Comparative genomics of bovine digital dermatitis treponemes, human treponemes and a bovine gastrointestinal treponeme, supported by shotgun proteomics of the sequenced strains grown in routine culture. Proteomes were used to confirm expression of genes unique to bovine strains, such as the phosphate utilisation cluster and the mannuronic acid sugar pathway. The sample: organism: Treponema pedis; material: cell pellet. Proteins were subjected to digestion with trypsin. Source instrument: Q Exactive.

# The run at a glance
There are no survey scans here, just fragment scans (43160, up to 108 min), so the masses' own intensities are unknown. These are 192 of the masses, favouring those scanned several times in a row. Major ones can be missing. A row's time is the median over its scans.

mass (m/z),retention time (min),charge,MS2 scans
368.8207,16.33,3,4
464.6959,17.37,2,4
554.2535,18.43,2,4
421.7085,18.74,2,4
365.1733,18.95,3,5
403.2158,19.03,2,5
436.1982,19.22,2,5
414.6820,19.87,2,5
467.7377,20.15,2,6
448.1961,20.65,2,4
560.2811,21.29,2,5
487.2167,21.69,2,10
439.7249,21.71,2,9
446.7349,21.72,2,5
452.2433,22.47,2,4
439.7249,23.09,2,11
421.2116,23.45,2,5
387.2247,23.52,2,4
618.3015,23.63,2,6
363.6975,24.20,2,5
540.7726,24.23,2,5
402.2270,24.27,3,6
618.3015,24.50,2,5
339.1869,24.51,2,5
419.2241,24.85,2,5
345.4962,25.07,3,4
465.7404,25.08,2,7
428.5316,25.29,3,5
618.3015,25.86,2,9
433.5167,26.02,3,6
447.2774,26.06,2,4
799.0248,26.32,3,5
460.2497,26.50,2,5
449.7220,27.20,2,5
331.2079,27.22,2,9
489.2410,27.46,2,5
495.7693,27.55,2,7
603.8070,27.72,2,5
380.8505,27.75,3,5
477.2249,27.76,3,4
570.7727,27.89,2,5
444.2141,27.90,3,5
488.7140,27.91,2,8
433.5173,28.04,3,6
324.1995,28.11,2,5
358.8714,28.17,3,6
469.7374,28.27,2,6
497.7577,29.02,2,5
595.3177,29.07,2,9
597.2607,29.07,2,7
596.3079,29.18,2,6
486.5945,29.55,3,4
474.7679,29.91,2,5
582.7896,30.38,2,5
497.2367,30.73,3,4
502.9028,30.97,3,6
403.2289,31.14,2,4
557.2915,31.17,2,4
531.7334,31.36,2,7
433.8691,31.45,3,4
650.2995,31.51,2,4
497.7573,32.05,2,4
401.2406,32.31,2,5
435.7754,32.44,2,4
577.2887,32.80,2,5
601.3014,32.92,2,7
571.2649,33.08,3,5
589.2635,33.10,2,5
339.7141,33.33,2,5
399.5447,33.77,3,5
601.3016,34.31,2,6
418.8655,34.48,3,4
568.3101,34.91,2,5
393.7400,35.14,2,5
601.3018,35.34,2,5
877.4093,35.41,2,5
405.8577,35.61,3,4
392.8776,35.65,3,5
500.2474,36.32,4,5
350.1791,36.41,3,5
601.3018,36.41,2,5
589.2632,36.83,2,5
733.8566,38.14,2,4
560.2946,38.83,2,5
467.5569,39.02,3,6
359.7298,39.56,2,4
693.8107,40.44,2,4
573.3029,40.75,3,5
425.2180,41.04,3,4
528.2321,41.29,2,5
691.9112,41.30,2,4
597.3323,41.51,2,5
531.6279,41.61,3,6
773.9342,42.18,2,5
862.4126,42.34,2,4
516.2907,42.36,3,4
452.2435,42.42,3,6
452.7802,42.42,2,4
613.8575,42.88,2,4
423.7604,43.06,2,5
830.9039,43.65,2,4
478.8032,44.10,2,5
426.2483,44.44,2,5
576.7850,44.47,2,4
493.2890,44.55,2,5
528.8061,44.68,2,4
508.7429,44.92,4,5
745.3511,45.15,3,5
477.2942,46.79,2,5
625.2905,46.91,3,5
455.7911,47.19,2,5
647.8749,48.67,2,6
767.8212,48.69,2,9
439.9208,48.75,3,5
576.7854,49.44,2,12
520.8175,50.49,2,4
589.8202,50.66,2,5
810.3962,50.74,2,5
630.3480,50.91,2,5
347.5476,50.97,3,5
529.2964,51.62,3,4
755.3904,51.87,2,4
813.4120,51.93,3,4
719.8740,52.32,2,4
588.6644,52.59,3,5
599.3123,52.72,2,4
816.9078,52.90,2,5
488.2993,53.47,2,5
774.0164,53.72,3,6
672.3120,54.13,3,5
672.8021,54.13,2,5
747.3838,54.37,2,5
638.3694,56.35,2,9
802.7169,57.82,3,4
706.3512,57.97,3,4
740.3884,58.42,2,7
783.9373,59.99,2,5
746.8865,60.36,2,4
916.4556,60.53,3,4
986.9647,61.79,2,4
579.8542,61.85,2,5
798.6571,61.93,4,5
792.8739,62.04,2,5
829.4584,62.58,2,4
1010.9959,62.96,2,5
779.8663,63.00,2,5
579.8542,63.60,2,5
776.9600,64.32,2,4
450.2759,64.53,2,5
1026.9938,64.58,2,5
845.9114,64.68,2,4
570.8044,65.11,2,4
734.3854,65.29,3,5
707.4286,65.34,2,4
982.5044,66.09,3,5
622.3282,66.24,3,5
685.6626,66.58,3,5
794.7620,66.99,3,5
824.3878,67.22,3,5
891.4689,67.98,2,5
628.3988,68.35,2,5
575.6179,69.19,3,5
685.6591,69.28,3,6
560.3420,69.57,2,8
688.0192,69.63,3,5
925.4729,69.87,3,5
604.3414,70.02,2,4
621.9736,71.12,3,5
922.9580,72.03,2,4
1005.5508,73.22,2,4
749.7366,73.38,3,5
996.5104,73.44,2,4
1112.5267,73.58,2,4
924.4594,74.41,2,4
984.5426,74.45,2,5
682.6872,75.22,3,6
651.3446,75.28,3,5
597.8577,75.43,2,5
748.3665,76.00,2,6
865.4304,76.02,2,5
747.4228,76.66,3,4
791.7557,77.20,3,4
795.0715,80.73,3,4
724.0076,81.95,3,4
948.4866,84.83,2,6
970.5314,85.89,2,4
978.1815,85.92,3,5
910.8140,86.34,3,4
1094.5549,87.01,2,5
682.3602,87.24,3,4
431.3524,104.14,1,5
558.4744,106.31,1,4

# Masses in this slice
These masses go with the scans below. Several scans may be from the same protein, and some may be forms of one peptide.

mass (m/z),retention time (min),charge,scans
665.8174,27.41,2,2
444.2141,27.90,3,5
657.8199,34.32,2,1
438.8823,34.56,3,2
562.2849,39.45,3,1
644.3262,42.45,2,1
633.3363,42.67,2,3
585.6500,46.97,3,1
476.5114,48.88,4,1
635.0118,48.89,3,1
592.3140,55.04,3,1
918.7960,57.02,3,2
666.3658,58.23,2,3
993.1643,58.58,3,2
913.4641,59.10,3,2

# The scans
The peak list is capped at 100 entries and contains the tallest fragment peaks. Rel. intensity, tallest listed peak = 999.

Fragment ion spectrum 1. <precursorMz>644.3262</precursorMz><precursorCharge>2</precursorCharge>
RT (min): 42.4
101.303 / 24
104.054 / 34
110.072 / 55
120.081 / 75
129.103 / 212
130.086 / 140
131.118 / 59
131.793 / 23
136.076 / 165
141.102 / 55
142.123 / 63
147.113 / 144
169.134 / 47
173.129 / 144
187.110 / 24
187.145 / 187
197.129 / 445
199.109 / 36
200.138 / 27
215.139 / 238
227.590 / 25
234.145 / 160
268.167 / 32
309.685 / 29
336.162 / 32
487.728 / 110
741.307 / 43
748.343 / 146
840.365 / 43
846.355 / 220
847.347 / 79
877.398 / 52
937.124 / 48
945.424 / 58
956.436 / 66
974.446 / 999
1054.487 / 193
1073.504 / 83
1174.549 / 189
Proposed sequence: ITVPEYTLDSK and a sodium ion in place of a proton (+21.982 Da), position not fixed by the fragments (high)
Protein: Probable glycine dehydrogenase (decarboxylating) subunit 2 (gcvP2, S6A4C1, Treponema pedis)
Assigned peaks:
129.103 → y1-18
130.086 → y1-17
136.076 → Y immonium
147.113 → y1
187.145 → a2
197.129 → b2-18
215.139 → b2
234.145 → y2
487.728 → y8(2+)
741.307 → internal PEYTLD(na)
748.343 → y6
877.398 → y7
956.436 → y8-18
974.446 → y8
1054.487 → b9
1073.504 → y9
1174.549 → y10

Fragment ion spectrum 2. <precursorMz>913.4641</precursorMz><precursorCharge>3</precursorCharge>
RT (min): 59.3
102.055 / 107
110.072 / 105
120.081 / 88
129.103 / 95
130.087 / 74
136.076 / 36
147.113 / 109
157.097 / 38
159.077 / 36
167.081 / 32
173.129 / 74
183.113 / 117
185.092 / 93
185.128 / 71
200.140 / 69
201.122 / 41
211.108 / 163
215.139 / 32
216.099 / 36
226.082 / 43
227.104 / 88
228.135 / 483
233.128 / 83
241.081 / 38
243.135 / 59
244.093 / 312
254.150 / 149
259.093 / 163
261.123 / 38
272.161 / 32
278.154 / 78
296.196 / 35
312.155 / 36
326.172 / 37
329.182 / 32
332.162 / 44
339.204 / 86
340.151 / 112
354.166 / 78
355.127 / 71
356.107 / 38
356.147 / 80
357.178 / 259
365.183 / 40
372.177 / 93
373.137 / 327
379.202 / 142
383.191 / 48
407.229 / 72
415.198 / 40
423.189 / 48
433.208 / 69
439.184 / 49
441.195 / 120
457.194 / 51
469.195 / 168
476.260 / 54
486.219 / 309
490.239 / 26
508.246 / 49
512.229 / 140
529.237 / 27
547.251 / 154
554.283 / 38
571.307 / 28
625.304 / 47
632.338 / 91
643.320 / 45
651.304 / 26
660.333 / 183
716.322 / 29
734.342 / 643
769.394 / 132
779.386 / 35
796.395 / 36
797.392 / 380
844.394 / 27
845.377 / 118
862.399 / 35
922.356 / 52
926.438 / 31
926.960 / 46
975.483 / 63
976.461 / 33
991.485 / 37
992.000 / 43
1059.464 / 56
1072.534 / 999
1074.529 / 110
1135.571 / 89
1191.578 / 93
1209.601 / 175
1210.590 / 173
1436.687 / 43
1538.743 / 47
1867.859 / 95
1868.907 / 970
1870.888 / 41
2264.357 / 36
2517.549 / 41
Proposed sequence: LNEEIASLPSFTNIHPLQPEETMK (very high)
Protein: Probable glycine dehydrogenase (decarboxylating) subunit 2 (gcvP2, S6A4C1, Treponema pedis)
Assigned peaks:
102.055 → E immonium
110.072 → H immonium
120.081 → F immonium
129.103 → y1-18
130.087 → y1-17
147.113 → y1
157.097 → internal PS-28
159.077 → internal AS
167.081 → internal PS-18
173.129 → internal SL-28
183.113 → internal SL-18
185.092 → internal PS
185.128 → internal IA
200.140 → a2
201.122 → internal SL
211.108 → b2-17
215.139 → internal EI-28
216.099 → internal TN
226.082 → internal NE-18
227.104 → internal PE
228.135 → b2
241.081 → internal EE-18
243.135 → internal EI
244.093 → internal NE
254.150 → internal IAS-18
259.093 → internal EE
261.123 → y2-17
272.161 → internal IAS
278.154 → y2
329.182 → a3
332.162 → internal PSF
339.204 → internal PLQ
340.151 → b3-17
354.166 → internal EEI-18
355.127 → internal NEE-18
356.147 → internal PEE
357.178 → b3
372.177 → internal EEI
373.137 → internal NEE
379.202 → y3
423.189 → y7-17(2+)
433.208 → internal PSFT
457.194 → internal PEET
469.195 → b4-17
476.260 → internal HPLQ
486.219 → b4
490.239 → y4-18
508.246 → y4
547.251 → internal PSFTN
660.333 → internal PSFTNI
716.322 → y6-18
734.342 → y6
769.394 → y13(2+)
844.394 → y7-18
845.377 → y7-17
862.399 → y7
926.438 → y16-17(2+)
975.483 → y8
1072.534 → y9
1191.578 → y10-18
1209.601 → y10
1868.907 → y16

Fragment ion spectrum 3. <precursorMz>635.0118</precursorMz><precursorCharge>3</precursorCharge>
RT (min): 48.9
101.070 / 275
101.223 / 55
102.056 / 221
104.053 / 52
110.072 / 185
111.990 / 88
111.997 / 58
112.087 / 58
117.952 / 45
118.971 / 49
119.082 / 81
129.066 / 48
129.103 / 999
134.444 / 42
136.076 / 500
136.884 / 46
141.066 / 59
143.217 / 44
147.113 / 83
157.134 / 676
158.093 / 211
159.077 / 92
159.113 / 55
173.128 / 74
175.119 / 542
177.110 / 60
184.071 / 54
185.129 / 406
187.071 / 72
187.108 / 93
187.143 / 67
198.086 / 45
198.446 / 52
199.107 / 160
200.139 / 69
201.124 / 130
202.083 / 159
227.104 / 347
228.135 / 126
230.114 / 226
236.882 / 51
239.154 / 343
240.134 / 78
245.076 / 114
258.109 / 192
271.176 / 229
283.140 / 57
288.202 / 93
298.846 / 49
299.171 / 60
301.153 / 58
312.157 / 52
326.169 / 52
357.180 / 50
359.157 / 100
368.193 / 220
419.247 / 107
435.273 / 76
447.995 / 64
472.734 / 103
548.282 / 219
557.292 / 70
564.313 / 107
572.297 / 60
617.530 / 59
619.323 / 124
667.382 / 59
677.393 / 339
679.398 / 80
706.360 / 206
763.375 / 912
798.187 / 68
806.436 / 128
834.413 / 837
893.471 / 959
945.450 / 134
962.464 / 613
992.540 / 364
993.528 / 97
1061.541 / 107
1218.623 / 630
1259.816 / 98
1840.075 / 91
Proposed sequence: KEDAKLPEVSELEFIR (very high)
Protein: Probable glycine dehydrogenase (decarboxylating) subunit 2 (gcvP2, S6A4C1, Treponema pedis)
Assigned peaks:
102.056 → E immonium
112.087 → R-17 immonium
158.093 → y1-17
175.119 → y1
240.134 → b2-18
271.176 → y2-17
288.202 → y2
326.169 → internal PEV
435.273 → y3
564.313 → y4
572.297 → b5
667.382 → b6-18
677.393 → y5
806.436 → y6
893.471 → y7
992.540 → y8
993.528 → b9-17
1218.623 → y10
Probable second peptide in the scan: AINSVTQEVQAGSAEMLR [z=3] - b2 185.129, b3 299.171, y4 548.282, y5 619.323, y7 763.375, y8 834.413, y9 962.464, y10 1061.541

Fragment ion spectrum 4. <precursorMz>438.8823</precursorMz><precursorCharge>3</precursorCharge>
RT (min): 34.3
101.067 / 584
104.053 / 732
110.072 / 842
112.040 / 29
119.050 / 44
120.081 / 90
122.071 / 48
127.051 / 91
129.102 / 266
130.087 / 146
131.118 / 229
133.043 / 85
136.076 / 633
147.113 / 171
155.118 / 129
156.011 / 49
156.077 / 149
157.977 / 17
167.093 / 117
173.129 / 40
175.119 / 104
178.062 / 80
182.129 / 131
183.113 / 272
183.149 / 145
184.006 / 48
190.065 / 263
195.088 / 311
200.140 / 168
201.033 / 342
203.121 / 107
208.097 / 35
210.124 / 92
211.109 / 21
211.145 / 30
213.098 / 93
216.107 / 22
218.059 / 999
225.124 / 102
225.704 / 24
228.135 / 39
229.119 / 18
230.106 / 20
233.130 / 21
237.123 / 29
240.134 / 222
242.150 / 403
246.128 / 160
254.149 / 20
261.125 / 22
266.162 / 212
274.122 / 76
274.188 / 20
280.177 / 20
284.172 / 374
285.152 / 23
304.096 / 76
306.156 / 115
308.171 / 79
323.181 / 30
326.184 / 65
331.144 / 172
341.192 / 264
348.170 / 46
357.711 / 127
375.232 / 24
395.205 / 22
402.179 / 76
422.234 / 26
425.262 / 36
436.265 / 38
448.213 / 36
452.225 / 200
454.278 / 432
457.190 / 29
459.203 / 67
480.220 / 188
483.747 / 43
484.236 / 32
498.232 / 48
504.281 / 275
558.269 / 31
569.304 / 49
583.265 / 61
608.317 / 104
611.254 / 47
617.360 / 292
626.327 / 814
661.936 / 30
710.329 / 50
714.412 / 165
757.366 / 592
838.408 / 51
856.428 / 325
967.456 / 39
Proposed sequence: GC(cam)IQVMGDLGHK (very high)
Protein: Probable glycine dehydrogenase (decarboxylating) subunit 2 (gcvP2, S6A4C1, Treponema pedis)
Assigned peaks:
104.053 → M immonium
110.072 → H immonium
129.102 → y1-18
130.087 → y1-17
133.043 → C(cam) immonium
147.113 → y1
167.093 → internal GH-28
190.065 → a2
195.088 → internal GH
200.140 → internal QV-28
218.059 → b2
228.135 → internal QV
229.119 → internal DL
242.150 → internal IQ
246.128 → internal C(cam)I-28
266.162 → y2-18
274.122 → internal C(cam)I
284.172 → y2
285.152 → y5(2+)
304.096 → internal MGD
308.171 → internal LGH
323.181 → y3-18
331.144 → b3
341.192 → y3
402.179 → internal C(cam)IQ
436.265 → y4-18
454.278 → y4
459.203 → b4
483.747 → y9-18(2+)
484.236 → y9-17(2+)
558.269 → b5
569.304 → y5
608.317 → y6-18
626.327 → y6
757.366 → y7
856.428 → y8
967.456 → y9-17
Probable second peptide in the scan: YPIESLR [z=2] - y1 175.119, b2 261.125, y3 375.232, y4 504.281, y5 617.360, y6 714.412

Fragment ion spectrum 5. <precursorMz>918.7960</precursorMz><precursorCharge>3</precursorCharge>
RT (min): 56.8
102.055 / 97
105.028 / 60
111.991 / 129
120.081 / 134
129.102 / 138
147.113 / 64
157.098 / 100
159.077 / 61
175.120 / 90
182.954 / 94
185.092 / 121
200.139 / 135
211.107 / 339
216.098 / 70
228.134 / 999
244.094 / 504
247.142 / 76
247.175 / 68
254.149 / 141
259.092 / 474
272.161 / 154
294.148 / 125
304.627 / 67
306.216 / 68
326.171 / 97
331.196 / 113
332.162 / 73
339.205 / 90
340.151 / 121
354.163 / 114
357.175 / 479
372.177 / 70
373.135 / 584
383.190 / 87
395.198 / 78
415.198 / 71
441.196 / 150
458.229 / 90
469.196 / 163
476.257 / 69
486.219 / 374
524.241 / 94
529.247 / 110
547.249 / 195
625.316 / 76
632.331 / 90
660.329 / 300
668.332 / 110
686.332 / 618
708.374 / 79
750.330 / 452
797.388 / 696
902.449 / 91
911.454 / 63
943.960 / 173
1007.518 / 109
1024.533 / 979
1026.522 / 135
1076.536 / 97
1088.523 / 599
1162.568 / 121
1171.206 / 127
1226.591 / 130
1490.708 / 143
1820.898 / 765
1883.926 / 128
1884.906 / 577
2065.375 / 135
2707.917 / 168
Compared with scan 2, the neutral mass is about 16.00 Da heavier. Shared peaks include scan 2's b2, b3, b4 and y1. Shifted by that mass: that scan's y2 to 294.148, y3 to 395.198, y4 to 524.241, y6 to 750.330, y9 to 1088.523.
Proposed sequence: LNEEIASLPSFTNIHPLQPEETM(ox)K (high)
Protein: Probable glycine dehydrogenase (decarboxylating) subunit 2 (gcvP2, S6A4C1, Treponema pedis)
Assigned peaks:
102.055 → E immonium
120.081 → F immonium
129.102 → y1-18
147.113 → y1
200.139 → a2
211.107 → b2-17
228.134 → b2
254.149 → internal IAS-18
272.161 → internal IAS
294.148 → y2
331.196 → y3-64
332.162 → internal PSF
339.205 → internal PLQ
340.151 → b3-17
354.163 → internal EEI-18
357.175 → b3
372.177 → internal EEI
373.135 → internal NEE
395.198 → y3
469.196 → b4-17
486.219 → b4
524.241 → y4
547.249 → internal PSFTN
686.332 → y6-64
750.330 → y6
1024.533 → y9-64
1088.523 → y9
1884.906 → y16

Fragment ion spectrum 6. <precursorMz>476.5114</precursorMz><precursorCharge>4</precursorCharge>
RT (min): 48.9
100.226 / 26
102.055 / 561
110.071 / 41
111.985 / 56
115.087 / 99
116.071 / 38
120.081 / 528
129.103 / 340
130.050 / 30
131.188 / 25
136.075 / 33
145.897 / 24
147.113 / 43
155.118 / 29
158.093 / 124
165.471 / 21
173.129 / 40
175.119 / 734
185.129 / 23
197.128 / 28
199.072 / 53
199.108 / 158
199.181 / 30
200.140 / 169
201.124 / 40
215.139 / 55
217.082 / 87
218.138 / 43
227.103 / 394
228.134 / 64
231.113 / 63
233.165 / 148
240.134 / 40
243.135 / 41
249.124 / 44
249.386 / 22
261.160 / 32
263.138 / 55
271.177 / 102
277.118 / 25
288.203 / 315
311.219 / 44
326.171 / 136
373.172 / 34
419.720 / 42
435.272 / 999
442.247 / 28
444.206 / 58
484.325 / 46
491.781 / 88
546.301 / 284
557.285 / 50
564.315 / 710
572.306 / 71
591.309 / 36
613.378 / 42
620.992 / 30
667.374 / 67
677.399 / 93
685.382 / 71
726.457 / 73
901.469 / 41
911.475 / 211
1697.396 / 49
Same neutral mass as scan 3, at another charge and at about the same time. Recurring here: that scan's b5, y1, y2, y3, y4 and y5.
Proposed sequence: KEDAKLPEVSELEFIR (very high)
Protein: Probable glycine dehydrogenase (decarboxylating) subunit 2 (gcvP2, S6A4C1, Treponema pedis)
Assigned peaks:
102.055 → E immonium
120.081 → F immonium
158.093 → y1-17
175.119 → y1
199.072 → internal SE-18
199.108 → internal PE-28
200.140 → internal AK
215.139 → internal EL-28
217.082 → internal SE
218.138 → y3(2+)
227.103 → internal PE
233.165 → internal FI-28
240.134 → b2-18
243.135 → internal EL
249.124 → internal EF-28
261.160 → internal FI
271.177 → y2-17
277.118 → internal EF
288.203 → y2
326.171 → internal PEV
373.172 → b3
435.272 → y3
444.206 → b4
546.301 → y4-18
564.315 → y4
572.306 → b5
667.374 → b6-18
677.399 → y5
685.382 → b6
911.475 → b8

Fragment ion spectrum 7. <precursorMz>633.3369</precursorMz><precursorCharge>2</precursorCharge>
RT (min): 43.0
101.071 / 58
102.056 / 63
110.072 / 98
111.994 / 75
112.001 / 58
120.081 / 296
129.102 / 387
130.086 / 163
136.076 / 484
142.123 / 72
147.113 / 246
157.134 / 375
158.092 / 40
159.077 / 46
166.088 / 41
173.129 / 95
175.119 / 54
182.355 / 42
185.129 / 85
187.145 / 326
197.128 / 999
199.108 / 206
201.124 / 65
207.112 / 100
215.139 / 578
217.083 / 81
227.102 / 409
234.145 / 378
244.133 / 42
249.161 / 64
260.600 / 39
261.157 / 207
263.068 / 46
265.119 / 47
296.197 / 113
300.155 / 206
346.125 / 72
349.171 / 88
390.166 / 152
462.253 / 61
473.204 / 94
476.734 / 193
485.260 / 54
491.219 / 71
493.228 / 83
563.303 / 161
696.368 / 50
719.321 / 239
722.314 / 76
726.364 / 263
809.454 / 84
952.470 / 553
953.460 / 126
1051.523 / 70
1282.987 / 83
Relative to scan 1, this peptide measures about 21.98 Da lighter. The peaks in common include that scan's b2, y1 and y2. Shifted by that mass, divided by the ion's charge: that scan's y6 to 726.364, y8 to 952.470, y8(2+) to 476.734, y9 to 1051.523.
Proposed sequence: ITVPEYTLDSK (very high)
Protein: Probable glycine dehydrogenase (decarboxylating) subunit 2 (gcvP2, S6A4C1, Treponema pedis)
Assigned peaks:
102.056 → E immonium
129.102 → y1-18
130.086 → y1-17
136.076 → Y immonium
147.113 → y1
173.129 → internal TV-28
187.145 → a2
197.128 → b2-18
199.108 → internal PE-28
201.124 → internal TV
215.139 → b2
227.102 → internal PE
234.145 → y2
265.119 → internal YT
296.197 → b3-18
349.171 → y3
390.166 → internal PEY
462.253 → y4
476.734 → y8(2+)
493.228 → internal YTLD
563.303 → y5
719.321 → internal PEYTLD
726.364 → y6
952.470 → y8
1051.523 → y9

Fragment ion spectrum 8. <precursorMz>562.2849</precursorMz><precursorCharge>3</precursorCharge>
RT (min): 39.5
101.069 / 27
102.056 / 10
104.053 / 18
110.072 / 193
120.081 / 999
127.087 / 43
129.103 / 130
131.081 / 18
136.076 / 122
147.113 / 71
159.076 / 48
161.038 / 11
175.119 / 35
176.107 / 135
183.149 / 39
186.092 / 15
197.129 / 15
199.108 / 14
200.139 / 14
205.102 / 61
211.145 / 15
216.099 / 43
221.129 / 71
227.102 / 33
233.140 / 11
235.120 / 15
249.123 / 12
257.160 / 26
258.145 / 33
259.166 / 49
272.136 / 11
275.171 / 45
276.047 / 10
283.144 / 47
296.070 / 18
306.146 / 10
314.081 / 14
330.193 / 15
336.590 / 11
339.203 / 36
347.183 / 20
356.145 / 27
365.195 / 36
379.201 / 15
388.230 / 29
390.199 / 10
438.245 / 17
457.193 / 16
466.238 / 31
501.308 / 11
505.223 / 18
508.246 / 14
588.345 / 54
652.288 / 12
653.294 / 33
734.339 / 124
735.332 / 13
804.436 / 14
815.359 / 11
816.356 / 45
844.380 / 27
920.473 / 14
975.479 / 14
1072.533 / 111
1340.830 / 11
Against scan 2, this peptide measures about 1053.54 Da lighter. Shared peaks include that scan's y1, y3, y4, y6, y8 and y9.
Proposed sequence: FTNIHPLQPEETMK (high)
Protein: Probable glycine dehydrogenase (decarboxylating) subunit 2 (gcvP2, S6A4C1, Treponema pedis)
Assigned peaks:
101.069 → Q immonium
102.056 → E immonium
104.053 → M immonium
110.072 → H immonium
120.081 → F immonium
129.103 → y1-18
147.113 → y1
183.149 → internal PL-28
199.108 → internal PE-28
211.145 → internal PL
216.099 → internal TN
221.129 → a2
227.102 → internal PE
235.120 → internal HP
249.123 → b2
339.203 → internal PLQ
356.145 → internal PEE
365.195 → internal NIH
379.201 → y3
457.193 → internal PEET
466.238 → internal TNIH
508.246 → y4
734.339 → y6
844.380 → y7-18
975.479 → y8
1072.533 → y9

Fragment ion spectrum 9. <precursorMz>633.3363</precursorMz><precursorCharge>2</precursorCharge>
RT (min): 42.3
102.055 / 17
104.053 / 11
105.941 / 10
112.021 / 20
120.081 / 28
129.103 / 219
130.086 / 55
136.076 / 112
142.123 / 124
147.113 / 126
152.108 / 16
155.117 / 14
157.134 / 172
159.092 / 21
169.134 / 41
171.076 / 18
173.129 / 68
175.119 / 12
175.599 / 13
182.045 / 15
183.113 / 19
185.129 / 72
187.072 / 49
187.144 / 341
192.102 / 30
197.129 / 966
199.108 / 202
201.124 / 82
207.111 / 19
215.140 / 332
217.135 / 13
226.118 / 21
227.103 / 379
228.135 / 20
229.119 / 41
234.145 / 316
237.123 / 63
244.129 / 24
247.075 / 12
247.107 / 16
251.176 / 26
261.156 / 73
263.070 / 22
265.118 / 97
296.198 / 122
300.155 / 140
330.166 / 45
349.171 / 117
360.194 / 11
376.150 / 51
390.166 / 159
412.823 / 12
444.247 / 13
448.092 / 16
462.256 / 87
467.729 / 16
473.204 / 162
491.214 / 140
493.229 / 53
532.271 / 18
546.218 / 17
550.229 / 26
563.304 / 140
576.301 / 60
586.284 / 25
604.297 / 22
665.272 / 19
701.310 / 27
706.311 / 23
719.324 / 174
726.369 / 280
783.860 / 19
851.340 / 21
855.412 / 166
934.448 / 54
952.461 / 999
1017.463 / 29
The same precursor as scan 7. Recurring here: that scan's b2, y1, y2, y3, y4, y5, y6 and y8.
Proposed sequence: ITVPEYTLDSK (very high)
Protein: Probable glycine dehydrogenase (decarboxylating) subunit 2 (gcvP2, S6A4C1, Treponema pedis)
Assigned peaks:
102.055 → E immonium
129.103 → y1-18
130.086 → y1-17
136.076 → Y immonium
147.113 → y1
173.129 → internal TV-28
183.113 → internal TV-18
187.144 → a2
197.129 → b2-18
199.108 → internal PE-28
201.124 → internal TV
215.140 → b2
227.103 → internal PE
229.119 → internal LD
234.145 → y2
237.123 → internal YT-28
247.107 → internal YT-18
265.118 → internal YT
296.198 → b3-18
330.166 → internal TLD
349.171 → y3
390.166 → internal PEY
444.247 → y4-18
462.256 → y4
467.729 → y8-18(2+)
491.214 → internal PEYT
493.229 → internal YTLD
563.304 → y5
604.297 → internal PEYTL
719.324 → internal PEYTLD
726.369 → y6
855.412 → y7
934.448 → y8-18
952.461 → y8

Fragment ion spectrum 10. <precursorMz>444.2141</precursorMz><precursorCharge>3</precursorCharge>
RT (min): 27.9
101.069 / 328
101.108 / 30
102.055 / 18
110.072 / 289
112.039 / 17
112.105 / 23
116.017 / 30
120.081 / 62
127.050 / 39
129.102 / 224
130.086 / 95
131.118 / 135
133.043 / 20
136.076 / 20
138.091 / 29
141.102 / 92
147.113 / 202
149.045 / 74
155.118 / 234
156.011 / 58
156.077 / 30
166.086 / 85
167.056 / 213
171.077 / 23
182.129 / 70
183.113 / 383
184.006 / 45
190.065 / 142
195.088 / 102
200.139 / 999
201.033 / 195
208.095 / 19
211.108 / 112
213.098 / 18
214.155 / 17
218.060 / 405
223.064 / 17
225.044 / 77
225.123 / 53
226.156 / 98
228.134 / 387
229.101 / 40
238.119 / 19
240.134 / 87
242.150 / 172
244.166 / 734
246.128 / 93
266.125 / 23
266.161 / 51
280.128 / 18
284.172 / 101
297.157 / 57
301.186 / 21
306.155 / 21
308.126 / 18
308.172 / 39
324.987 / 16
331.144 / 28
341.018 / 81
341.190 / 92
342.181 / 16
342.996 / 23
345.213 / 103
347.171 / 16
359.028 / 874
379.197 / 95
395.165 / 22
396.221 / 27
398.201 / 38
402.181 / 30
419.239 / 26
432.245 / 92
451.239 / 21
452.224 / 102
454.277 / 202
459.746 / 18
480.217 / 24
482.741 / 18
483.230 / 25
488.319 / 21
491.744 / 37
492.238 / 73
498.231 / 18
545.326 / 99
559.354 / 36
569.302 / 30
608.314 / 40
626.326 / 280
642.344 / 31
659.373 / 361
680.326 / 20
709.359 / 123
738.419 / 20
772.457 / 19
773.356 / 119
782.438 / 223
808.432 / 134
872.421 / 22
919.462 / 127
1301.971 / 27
Against scan 4, this peptide measures about 16.00 Da heavier. The peaks in common include that scan's b2, b3, y1, y2, y3, y4, y5 and y6. Shifted by that mass: that scan's y7 to 773.356, y8 to 872.421.
Proposed sequence: GC(cam)IQVM(ox)GDLGHK (very high)
Protein: Probable glycine dehydrogenase (decarboxylating) subunit 2 (gcvP2, S6A4C1, Treponema pedis)
Assigned peaks:
101.108 → K immonium
110.072 → H immonium
129.102 → y1-18
130.086 → y1-17
133.043 → C(cam) immonium
147.113 → y1
190.065 → a2
218.060 → b2
266.161 → y2-18
284.172 → y2
331.144 → b3
341.190 → y3
454.277 → y4
491.744 → y9-18(2+)
492.238 → y9-17(2+)
569.302 → y5
608.314 → y6-18
626.326 → y6
709.359 → y7-64
773.356 → y7
808.432 → y8-64
872.421 → y8
Probable second peptide in the scan: NLNLSTPK [z=2] - b2 228.134, y2 244.166, y3 345.213, y4 432.245, y5 545.326, y6 659.373, y7 772.457

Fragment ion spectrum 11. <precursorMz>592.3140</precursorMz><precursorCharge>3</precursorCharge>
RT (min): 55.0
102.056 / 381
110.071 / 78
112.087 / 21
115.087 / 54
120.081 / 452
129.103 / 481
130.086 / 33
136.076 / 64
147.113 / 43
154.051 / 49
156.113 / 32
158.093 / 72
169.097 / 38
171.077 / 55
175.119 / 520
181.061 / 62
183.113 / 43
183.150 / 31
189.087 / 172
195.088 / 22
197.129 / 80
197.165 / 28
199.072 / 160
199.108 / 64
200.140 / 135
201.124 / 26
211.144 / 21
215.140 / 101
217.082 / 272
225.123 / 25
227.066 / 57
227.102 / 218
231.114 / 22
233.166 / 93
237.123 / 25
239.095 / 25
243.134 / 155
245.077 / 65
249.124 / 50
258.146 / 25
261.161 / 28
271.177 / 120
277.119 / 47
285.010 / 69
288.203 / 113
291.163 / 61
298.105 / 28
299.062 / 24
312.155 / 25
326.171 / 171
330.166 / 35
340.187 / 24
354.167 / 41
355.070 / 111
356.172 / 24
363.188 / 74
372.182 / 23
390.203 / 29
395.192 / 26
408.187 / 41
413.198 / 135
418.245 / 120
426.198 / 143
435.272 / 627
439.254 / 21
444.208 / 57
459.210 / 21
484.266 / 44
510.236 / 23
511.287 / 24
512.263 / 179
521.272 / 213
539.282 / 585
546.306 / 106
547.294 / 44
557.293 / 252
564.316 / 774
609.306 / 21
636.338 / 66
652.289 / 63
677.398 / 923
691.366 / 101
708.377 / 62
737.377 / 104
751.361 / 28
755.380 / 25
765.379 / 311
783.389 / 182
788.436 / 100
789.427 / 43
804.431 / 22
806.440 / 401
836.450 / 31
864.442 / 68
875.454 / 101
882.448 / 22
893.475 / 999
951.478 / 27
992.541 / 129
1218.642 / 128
Against scan 3, this peptide measures about 128.09 Da lighter. The peaks in common include that scan's y2, y3, y4, y5, y6, y7, y8 and y10. Shifted by that mass: that scan's b5 to 444.208 (b4 here).
Proposed sequence: EDAKLPEVSELEFIR (very high)
Protein: Probable glycine dehydrogenase (decarboxylating) subunit 2 (gcvP2, S6A4C1, Treponema pedis)
Assigned peaks:
102.056 → a1
112.087 → R-17 immonium
120.081 → F immonium
158.093 → y1-17
175.119 → y1
183.150 → internal LP-28
199.108 → internal PE-28
200.140 → internal AK
211.144 → internal LP
215.140 → internal EL-28
217.082 → a2
225.123 → internal EL-18
227.066 → b2-18
227.102 → internal PE
233.166 → internal FI-28
243.134 → internal EL
245.077 → b2
249.124 → internal EF-28
261.161 → internal FI
271.177 → y2-17
277.119 → internal EF
288.203 → y2
298.105 → b3-18
312.155 → internal SEL-18
326.171 → internal PEV
330.166 → internal SEL
340.187 → internal LPE
390.203 → internal LEF
418.245 → y3-17
426.198 → b4-18
435.272 → y3
439.254 → internal LPEV
444.208 → b4
459.210 → internal SELE
539.282 → b5-18
546.306 → y4-18
557.293 → b5
564.316 → y4
636.338 → b6-18
677.398 → y5
765.379 → b7-18
783.389 → b7
788.436 → y6-18
806.440 → y6
864.442 → b8-18
893.475 → y7
951.478 → b9-18
992.541 → y8
1218.642 → y10
Probable second peptide in the scan: AFHGVPVFNLSQLSEK [z=3] - y1 147.113, b3 356.172, y3 363.188, b5 512.263, y6 691.366

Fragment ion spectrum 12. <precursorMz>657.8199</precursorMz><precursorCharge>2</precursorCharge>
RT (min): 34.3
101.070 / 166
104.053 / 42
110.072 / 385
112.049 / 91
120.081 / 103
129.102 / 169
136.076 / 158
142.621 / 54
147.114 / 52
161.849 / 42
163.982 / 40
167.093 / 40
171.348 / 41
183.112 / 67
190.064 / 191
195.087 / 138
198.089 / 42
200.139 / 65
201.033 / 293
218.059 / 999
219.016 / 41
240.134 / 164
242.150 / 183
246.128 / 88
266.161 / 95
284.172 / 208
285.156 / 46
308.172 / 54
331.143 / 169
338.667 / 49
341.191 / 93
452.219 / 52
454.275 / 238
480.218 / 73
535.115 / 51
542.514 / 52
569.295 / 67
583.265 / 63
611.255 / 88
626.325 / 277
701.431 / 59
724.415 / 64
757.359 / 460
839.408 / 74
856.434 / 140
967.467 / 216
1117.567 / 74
Same neutral mass as scan 4, in a different charge state and at about the same time. The peaks in common include that scan's y1, y2, y3, y4, y5, y6, y7 and y8.
Proposed sequence: GC(cam)IQVMGDLGHK (very high)
Protein: Probable glycine dehydrogenase (decarboxylating) subunit 2 (gcvP2, S6A4C1, Treponema pedis)
Assigned peaks:
101.070 → Q immonium
104.053 → M immonium
110.072 → H immonium
129.102 → y1-18
147.114 → y1
167.093 → internal GH-28
190.064 → a2
195.087 → internal GH
218.059 → b2
242.150 → internal IQ
266.161 → y2-18
284.172 → y2
308.172 → internal LGH
331.143 → b3
341.191 → y3
454.275 → y4
569.295 → y5
626.325 → y6
757.359 → y7
839.408 → y8-17
856.434 → y8
967.467 → y9-17

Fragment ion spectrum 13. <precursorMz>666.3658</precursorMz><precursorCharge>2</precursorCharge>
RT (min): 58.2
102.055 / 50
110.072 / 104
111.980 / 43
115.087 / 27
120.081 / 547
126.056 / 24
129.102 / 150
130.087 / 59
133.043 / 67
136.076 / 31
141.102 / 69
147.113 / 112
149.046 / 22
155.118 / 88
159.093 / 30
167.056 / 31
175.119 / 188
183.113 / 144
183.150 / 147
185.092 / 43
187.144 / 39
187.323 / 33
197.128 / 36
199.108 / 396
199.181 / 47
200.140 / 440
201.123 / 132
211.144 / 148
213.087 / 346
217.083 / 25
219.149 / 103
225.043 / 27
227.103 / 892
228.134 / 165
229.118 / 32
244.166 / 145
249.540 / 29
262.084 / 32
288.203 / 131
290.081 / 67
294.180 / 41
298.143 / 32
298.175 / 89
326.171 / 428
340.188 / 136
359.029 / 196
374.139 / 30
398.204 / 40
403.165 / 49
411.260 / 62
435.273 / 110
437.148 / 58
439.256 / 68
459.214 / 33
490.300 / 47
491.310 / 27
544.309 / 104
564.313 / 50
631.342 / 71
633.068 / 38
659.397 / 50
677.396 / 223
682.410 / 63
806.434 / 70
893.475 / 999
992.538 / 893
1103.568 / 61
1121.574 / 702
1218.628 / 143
Relative to scan 11, this peptide measures about 443.20 Da lighter. Shared peaks include scan 11's y2, y3, y4, y5, y6, y7, y8 and y10. Moved by the same mass: that scan's b7 to 340.188 (b3 here).
Proposed sequence: LPEVSELEFIR (very high)
Protein: Probable glycine dehydrogenase (decarboxylating) subunit 2 (gcvP2, S6A4C1, Treponema pedis)
Assigned peaks:
102.055 → E immonium
120.081 → F immonium
175.119 → y1
183.150 → a2
199.108 → internal PE-28
201.123 → internal EV-28
211.144 → b2
217.083 → internal SE
227.103 → internal PE
229.118 → internal EV
288.203 → y2
326.171 → internal PEV
340.188 → b3
411.260 → a4
435.273 → y3
439.256 → b4
564.313 → y4
659.397 → y5-18
677.396 → y5
806.434 → y6
893.475 → y7
992.538 → y8
1103.568 → y9-18
1121.574 → y9
1218.628 → y10

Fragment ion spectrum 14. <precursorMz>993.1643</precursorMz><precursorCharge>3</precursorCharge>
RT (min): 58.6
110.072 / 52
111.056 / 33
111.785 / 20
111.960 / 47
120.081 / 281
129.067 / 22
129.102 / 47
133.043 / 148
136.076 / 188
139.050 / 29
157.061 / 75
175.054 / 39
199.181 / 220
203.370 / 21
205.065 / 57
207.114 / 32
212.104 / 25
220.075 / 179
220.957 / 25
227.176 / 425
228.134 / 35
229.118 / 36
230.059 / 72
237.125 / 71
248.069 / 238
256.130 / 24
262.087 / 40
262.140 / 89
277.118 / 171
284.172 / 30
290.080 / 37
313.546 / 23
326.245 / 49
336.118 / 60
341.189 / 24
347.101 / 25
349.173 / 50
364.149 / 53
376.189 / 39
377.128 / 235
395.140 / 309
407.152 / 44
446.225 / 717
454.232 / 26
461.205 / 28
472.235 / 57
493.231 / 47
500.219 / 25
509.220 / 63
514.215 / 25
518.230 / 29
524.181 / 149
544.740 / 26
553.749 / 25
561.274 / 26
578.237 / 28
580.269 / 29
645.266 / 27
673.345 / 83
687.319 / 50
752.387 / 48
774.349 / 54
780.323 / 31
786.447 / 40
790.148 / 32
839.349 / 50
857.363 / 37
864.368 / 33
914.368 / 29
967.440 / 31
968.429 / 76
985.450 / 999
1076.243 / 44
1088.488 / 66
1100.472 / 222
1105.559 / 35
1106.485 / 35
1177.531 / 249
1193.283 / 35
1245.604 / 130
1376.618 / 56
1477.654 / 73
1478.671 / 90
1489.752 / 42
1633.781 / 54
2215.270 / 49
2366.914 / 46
Proposed sequence: ILVPDSAHGTNPASAAMVGC(cam)EIINIPSDK (high)
Protein: Probable glycine dehydrogenase (decarboxylating) subunit 2 (gcvP2, S6A4C1, Treponema pedis)
Assigned peaks:
110.072 → H immonium
129.102 → y1-18
133.043 → C(cam) immonium
199.181 → a2
227.176 → b2
256.130 → internal PAS
262.140 → y2
326.245 → b3
347.101 → internal GC(cam)E
349.173 → y3
446.225 → y4
673.345 → y6
786.447 → y7
1105.559 → b11
1245.604 → y11
1633.781 → b17
Probable second peptide in the scan: C(cam)SFEVAGYDLGM(ox)GVTYLDPNSSQMGHK [z=3] - b2 248.069, y2 284.172, b3 395.140, y4 472.235, b4 524.181, b8 914.368, y9 985.450, y12 1376.618

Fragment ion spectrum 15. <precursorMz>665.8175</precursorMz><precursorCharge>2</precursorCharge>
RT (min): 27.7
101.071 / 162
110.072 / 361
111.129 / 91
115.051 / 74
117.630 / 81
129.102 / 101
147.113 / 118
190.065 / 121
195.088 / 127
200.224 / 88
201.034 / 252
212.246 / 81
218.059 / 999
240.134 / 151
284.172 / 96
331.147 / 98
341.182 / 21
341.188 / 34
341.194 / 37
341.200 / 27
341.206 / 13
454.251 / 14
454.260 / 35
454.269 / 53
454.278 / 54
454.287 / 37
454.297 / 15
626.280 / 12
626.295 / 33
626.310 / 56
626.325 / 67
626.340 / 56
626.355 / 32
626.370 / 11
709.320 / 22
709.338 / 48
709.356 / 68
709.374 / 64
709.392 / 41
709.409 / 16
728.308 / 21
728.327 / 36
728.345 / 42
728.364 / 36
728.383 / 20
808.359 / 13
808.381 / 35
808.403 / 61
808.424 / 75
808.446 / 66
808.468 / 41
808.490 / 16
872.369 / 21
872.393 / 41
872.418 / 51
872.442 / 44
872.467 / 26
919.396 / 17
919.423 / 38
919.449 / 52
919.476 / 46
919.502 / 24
Same neutral mass as scan 10, at another charge and at about the same time. Recurring here: scan 10's b2, b3, y1, y2, y3, y4, y6 and y8.
Proposed sequence: GC(cam)IQVM(ox)GDLGHK (very high)
Protein: Probable glycine dehydrogenase (decarboxylating) subunit 2 (gcvP2, S6A4C1, Treponema pedis)
Assigned peaks:
101.071 → Q immonium
110.072 → H immonium
129.102 → y1-18
147.113 → y1
190.065 → a2
195.088 → internal GH
218.059 → b2
284.172 → y2
331.147 → b3
341.194 → y3
454.278 → y4
626.325 → y6
872.418 → y8

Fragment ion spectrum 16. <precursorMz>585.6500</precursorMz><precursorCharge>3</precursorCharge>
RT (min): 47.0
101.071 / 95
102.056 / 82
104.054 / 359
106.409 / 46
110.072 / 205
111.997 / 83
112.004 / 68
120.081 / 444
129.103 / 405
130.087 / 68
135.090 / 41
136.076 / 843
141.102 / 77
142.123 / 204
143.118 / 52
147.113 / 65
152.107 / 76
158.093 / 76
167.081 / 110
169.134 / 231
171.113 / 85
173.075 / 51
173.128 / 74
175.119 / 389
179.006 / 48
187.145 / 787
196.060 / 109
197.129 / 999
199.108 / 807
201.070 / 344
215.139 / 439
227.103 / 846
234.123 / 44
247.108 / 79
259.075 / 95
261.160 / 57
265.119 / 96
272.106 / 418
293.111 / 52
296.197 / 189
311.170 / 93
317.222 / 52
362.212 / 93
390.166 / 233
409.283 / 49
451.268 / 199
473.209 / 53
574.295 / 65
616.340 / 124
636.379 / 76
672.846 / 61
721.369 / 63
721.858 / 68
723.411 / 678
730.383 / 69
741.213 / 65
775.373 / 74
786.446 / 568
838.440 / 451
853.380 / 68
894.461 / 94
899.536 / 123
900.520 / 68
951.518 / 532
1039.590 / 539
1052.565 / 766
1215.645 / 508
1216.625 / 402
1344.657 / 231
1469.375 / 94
Against scan 7, the neutral mass is about 489.27 Da heavier. Recurring here: that scan's b2. Shifted by that mass: scan 7's y1 to 636.379 (y4 here), y2 to 723.411 (y5 here), y3 to 838.440 (y6 here), y4 to 951.518 (y7 here), y5 to 1052.565 (y8 here).
Proposed sequence: ITVPEYTLDSK(cam)YLR (high)
Protein: Probable glycine dehydrogenase (decarboxylating) subunit 2 (gcvP2, S6A4C1, Treponema pedis)
Assigned peaks:
102.056 → E immonium
136.076 → Y immonium
158.093 → y1-17
175.119 → y1
187.145 → a2
197.129 → b2-18
199.108 → internal PE-28
215.139 → b2
227.103 → internal PE
247.108 → internal YT-18
265.119 → internal YT
293.111 → internal EY
296.197 → b3-18
362.212 → y5(2+)
390.166 → internal PEY
451.268 → y3
636.379 → y4
672.846 → y10(2+)
721.369 → y11(2+)
723.411 → y5
838.440 → y6
951.518 → y7
1052.565 → y8
1215.645 → y9
1344.657 → y10

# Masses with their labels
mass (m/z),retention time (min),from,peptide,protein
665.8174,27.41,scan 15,GC(cam)IQVM(ox)GDLGHK,gcvP2
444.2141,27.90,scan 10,GC(cam)IQVM(ox)GDLGHK,gcvP2
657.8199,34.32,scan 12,GC(cam)IQVMGDLGHK,gcvP2
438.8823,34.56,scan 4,GC(cam)IQVMGDLGHK,gcvP2
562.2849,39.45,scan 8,FTNIHPLQPEETMK,gcvP2
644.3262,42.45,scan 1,ITVPEYTLDSK with a sodium ion in place of a proton (+21.982 Da) (unlocalised),gcvP2
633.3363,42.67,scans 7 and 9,ITVPEYTLDSK,gcvP2
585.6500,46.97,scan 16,ITVPEYTLDSK(cam)YLR,gcvP2
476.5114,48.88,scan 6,KEDAKLPEVSELEFIR,gcvP2
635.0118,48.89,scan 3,KEDAKLPEVSELEFIR,gcvP2
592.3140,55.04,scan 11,EDAKLPEVSELEFIR,gcvP2
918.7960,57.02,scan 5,LNEEIASLPSFTNIHPLQPEETM(ox)K,gcvP2
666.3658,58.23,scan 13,LPEVSELEFIR,gcvP2
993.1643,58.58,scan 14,ILVPDSAHGTNPASAAMVGC(cam)EIINIPSDK,gcvP2
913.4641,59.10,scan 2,LNEEIASLPSFTNIHPLQPEETMK,gcvP2

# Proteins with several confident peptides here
- Scans 1, 2, 3, 4, 5, 6, 7, 8, 9, 10, 11, 12, 13, 14, 15 and 16: 9 peptides of Probable glycine dehydrogenase (decarboxylating) subunit 2 (gcvP2, S6A4C1, Treponema pedis). These scans cover residues 20-49, 79-114 and 157-185 of its 483 residues.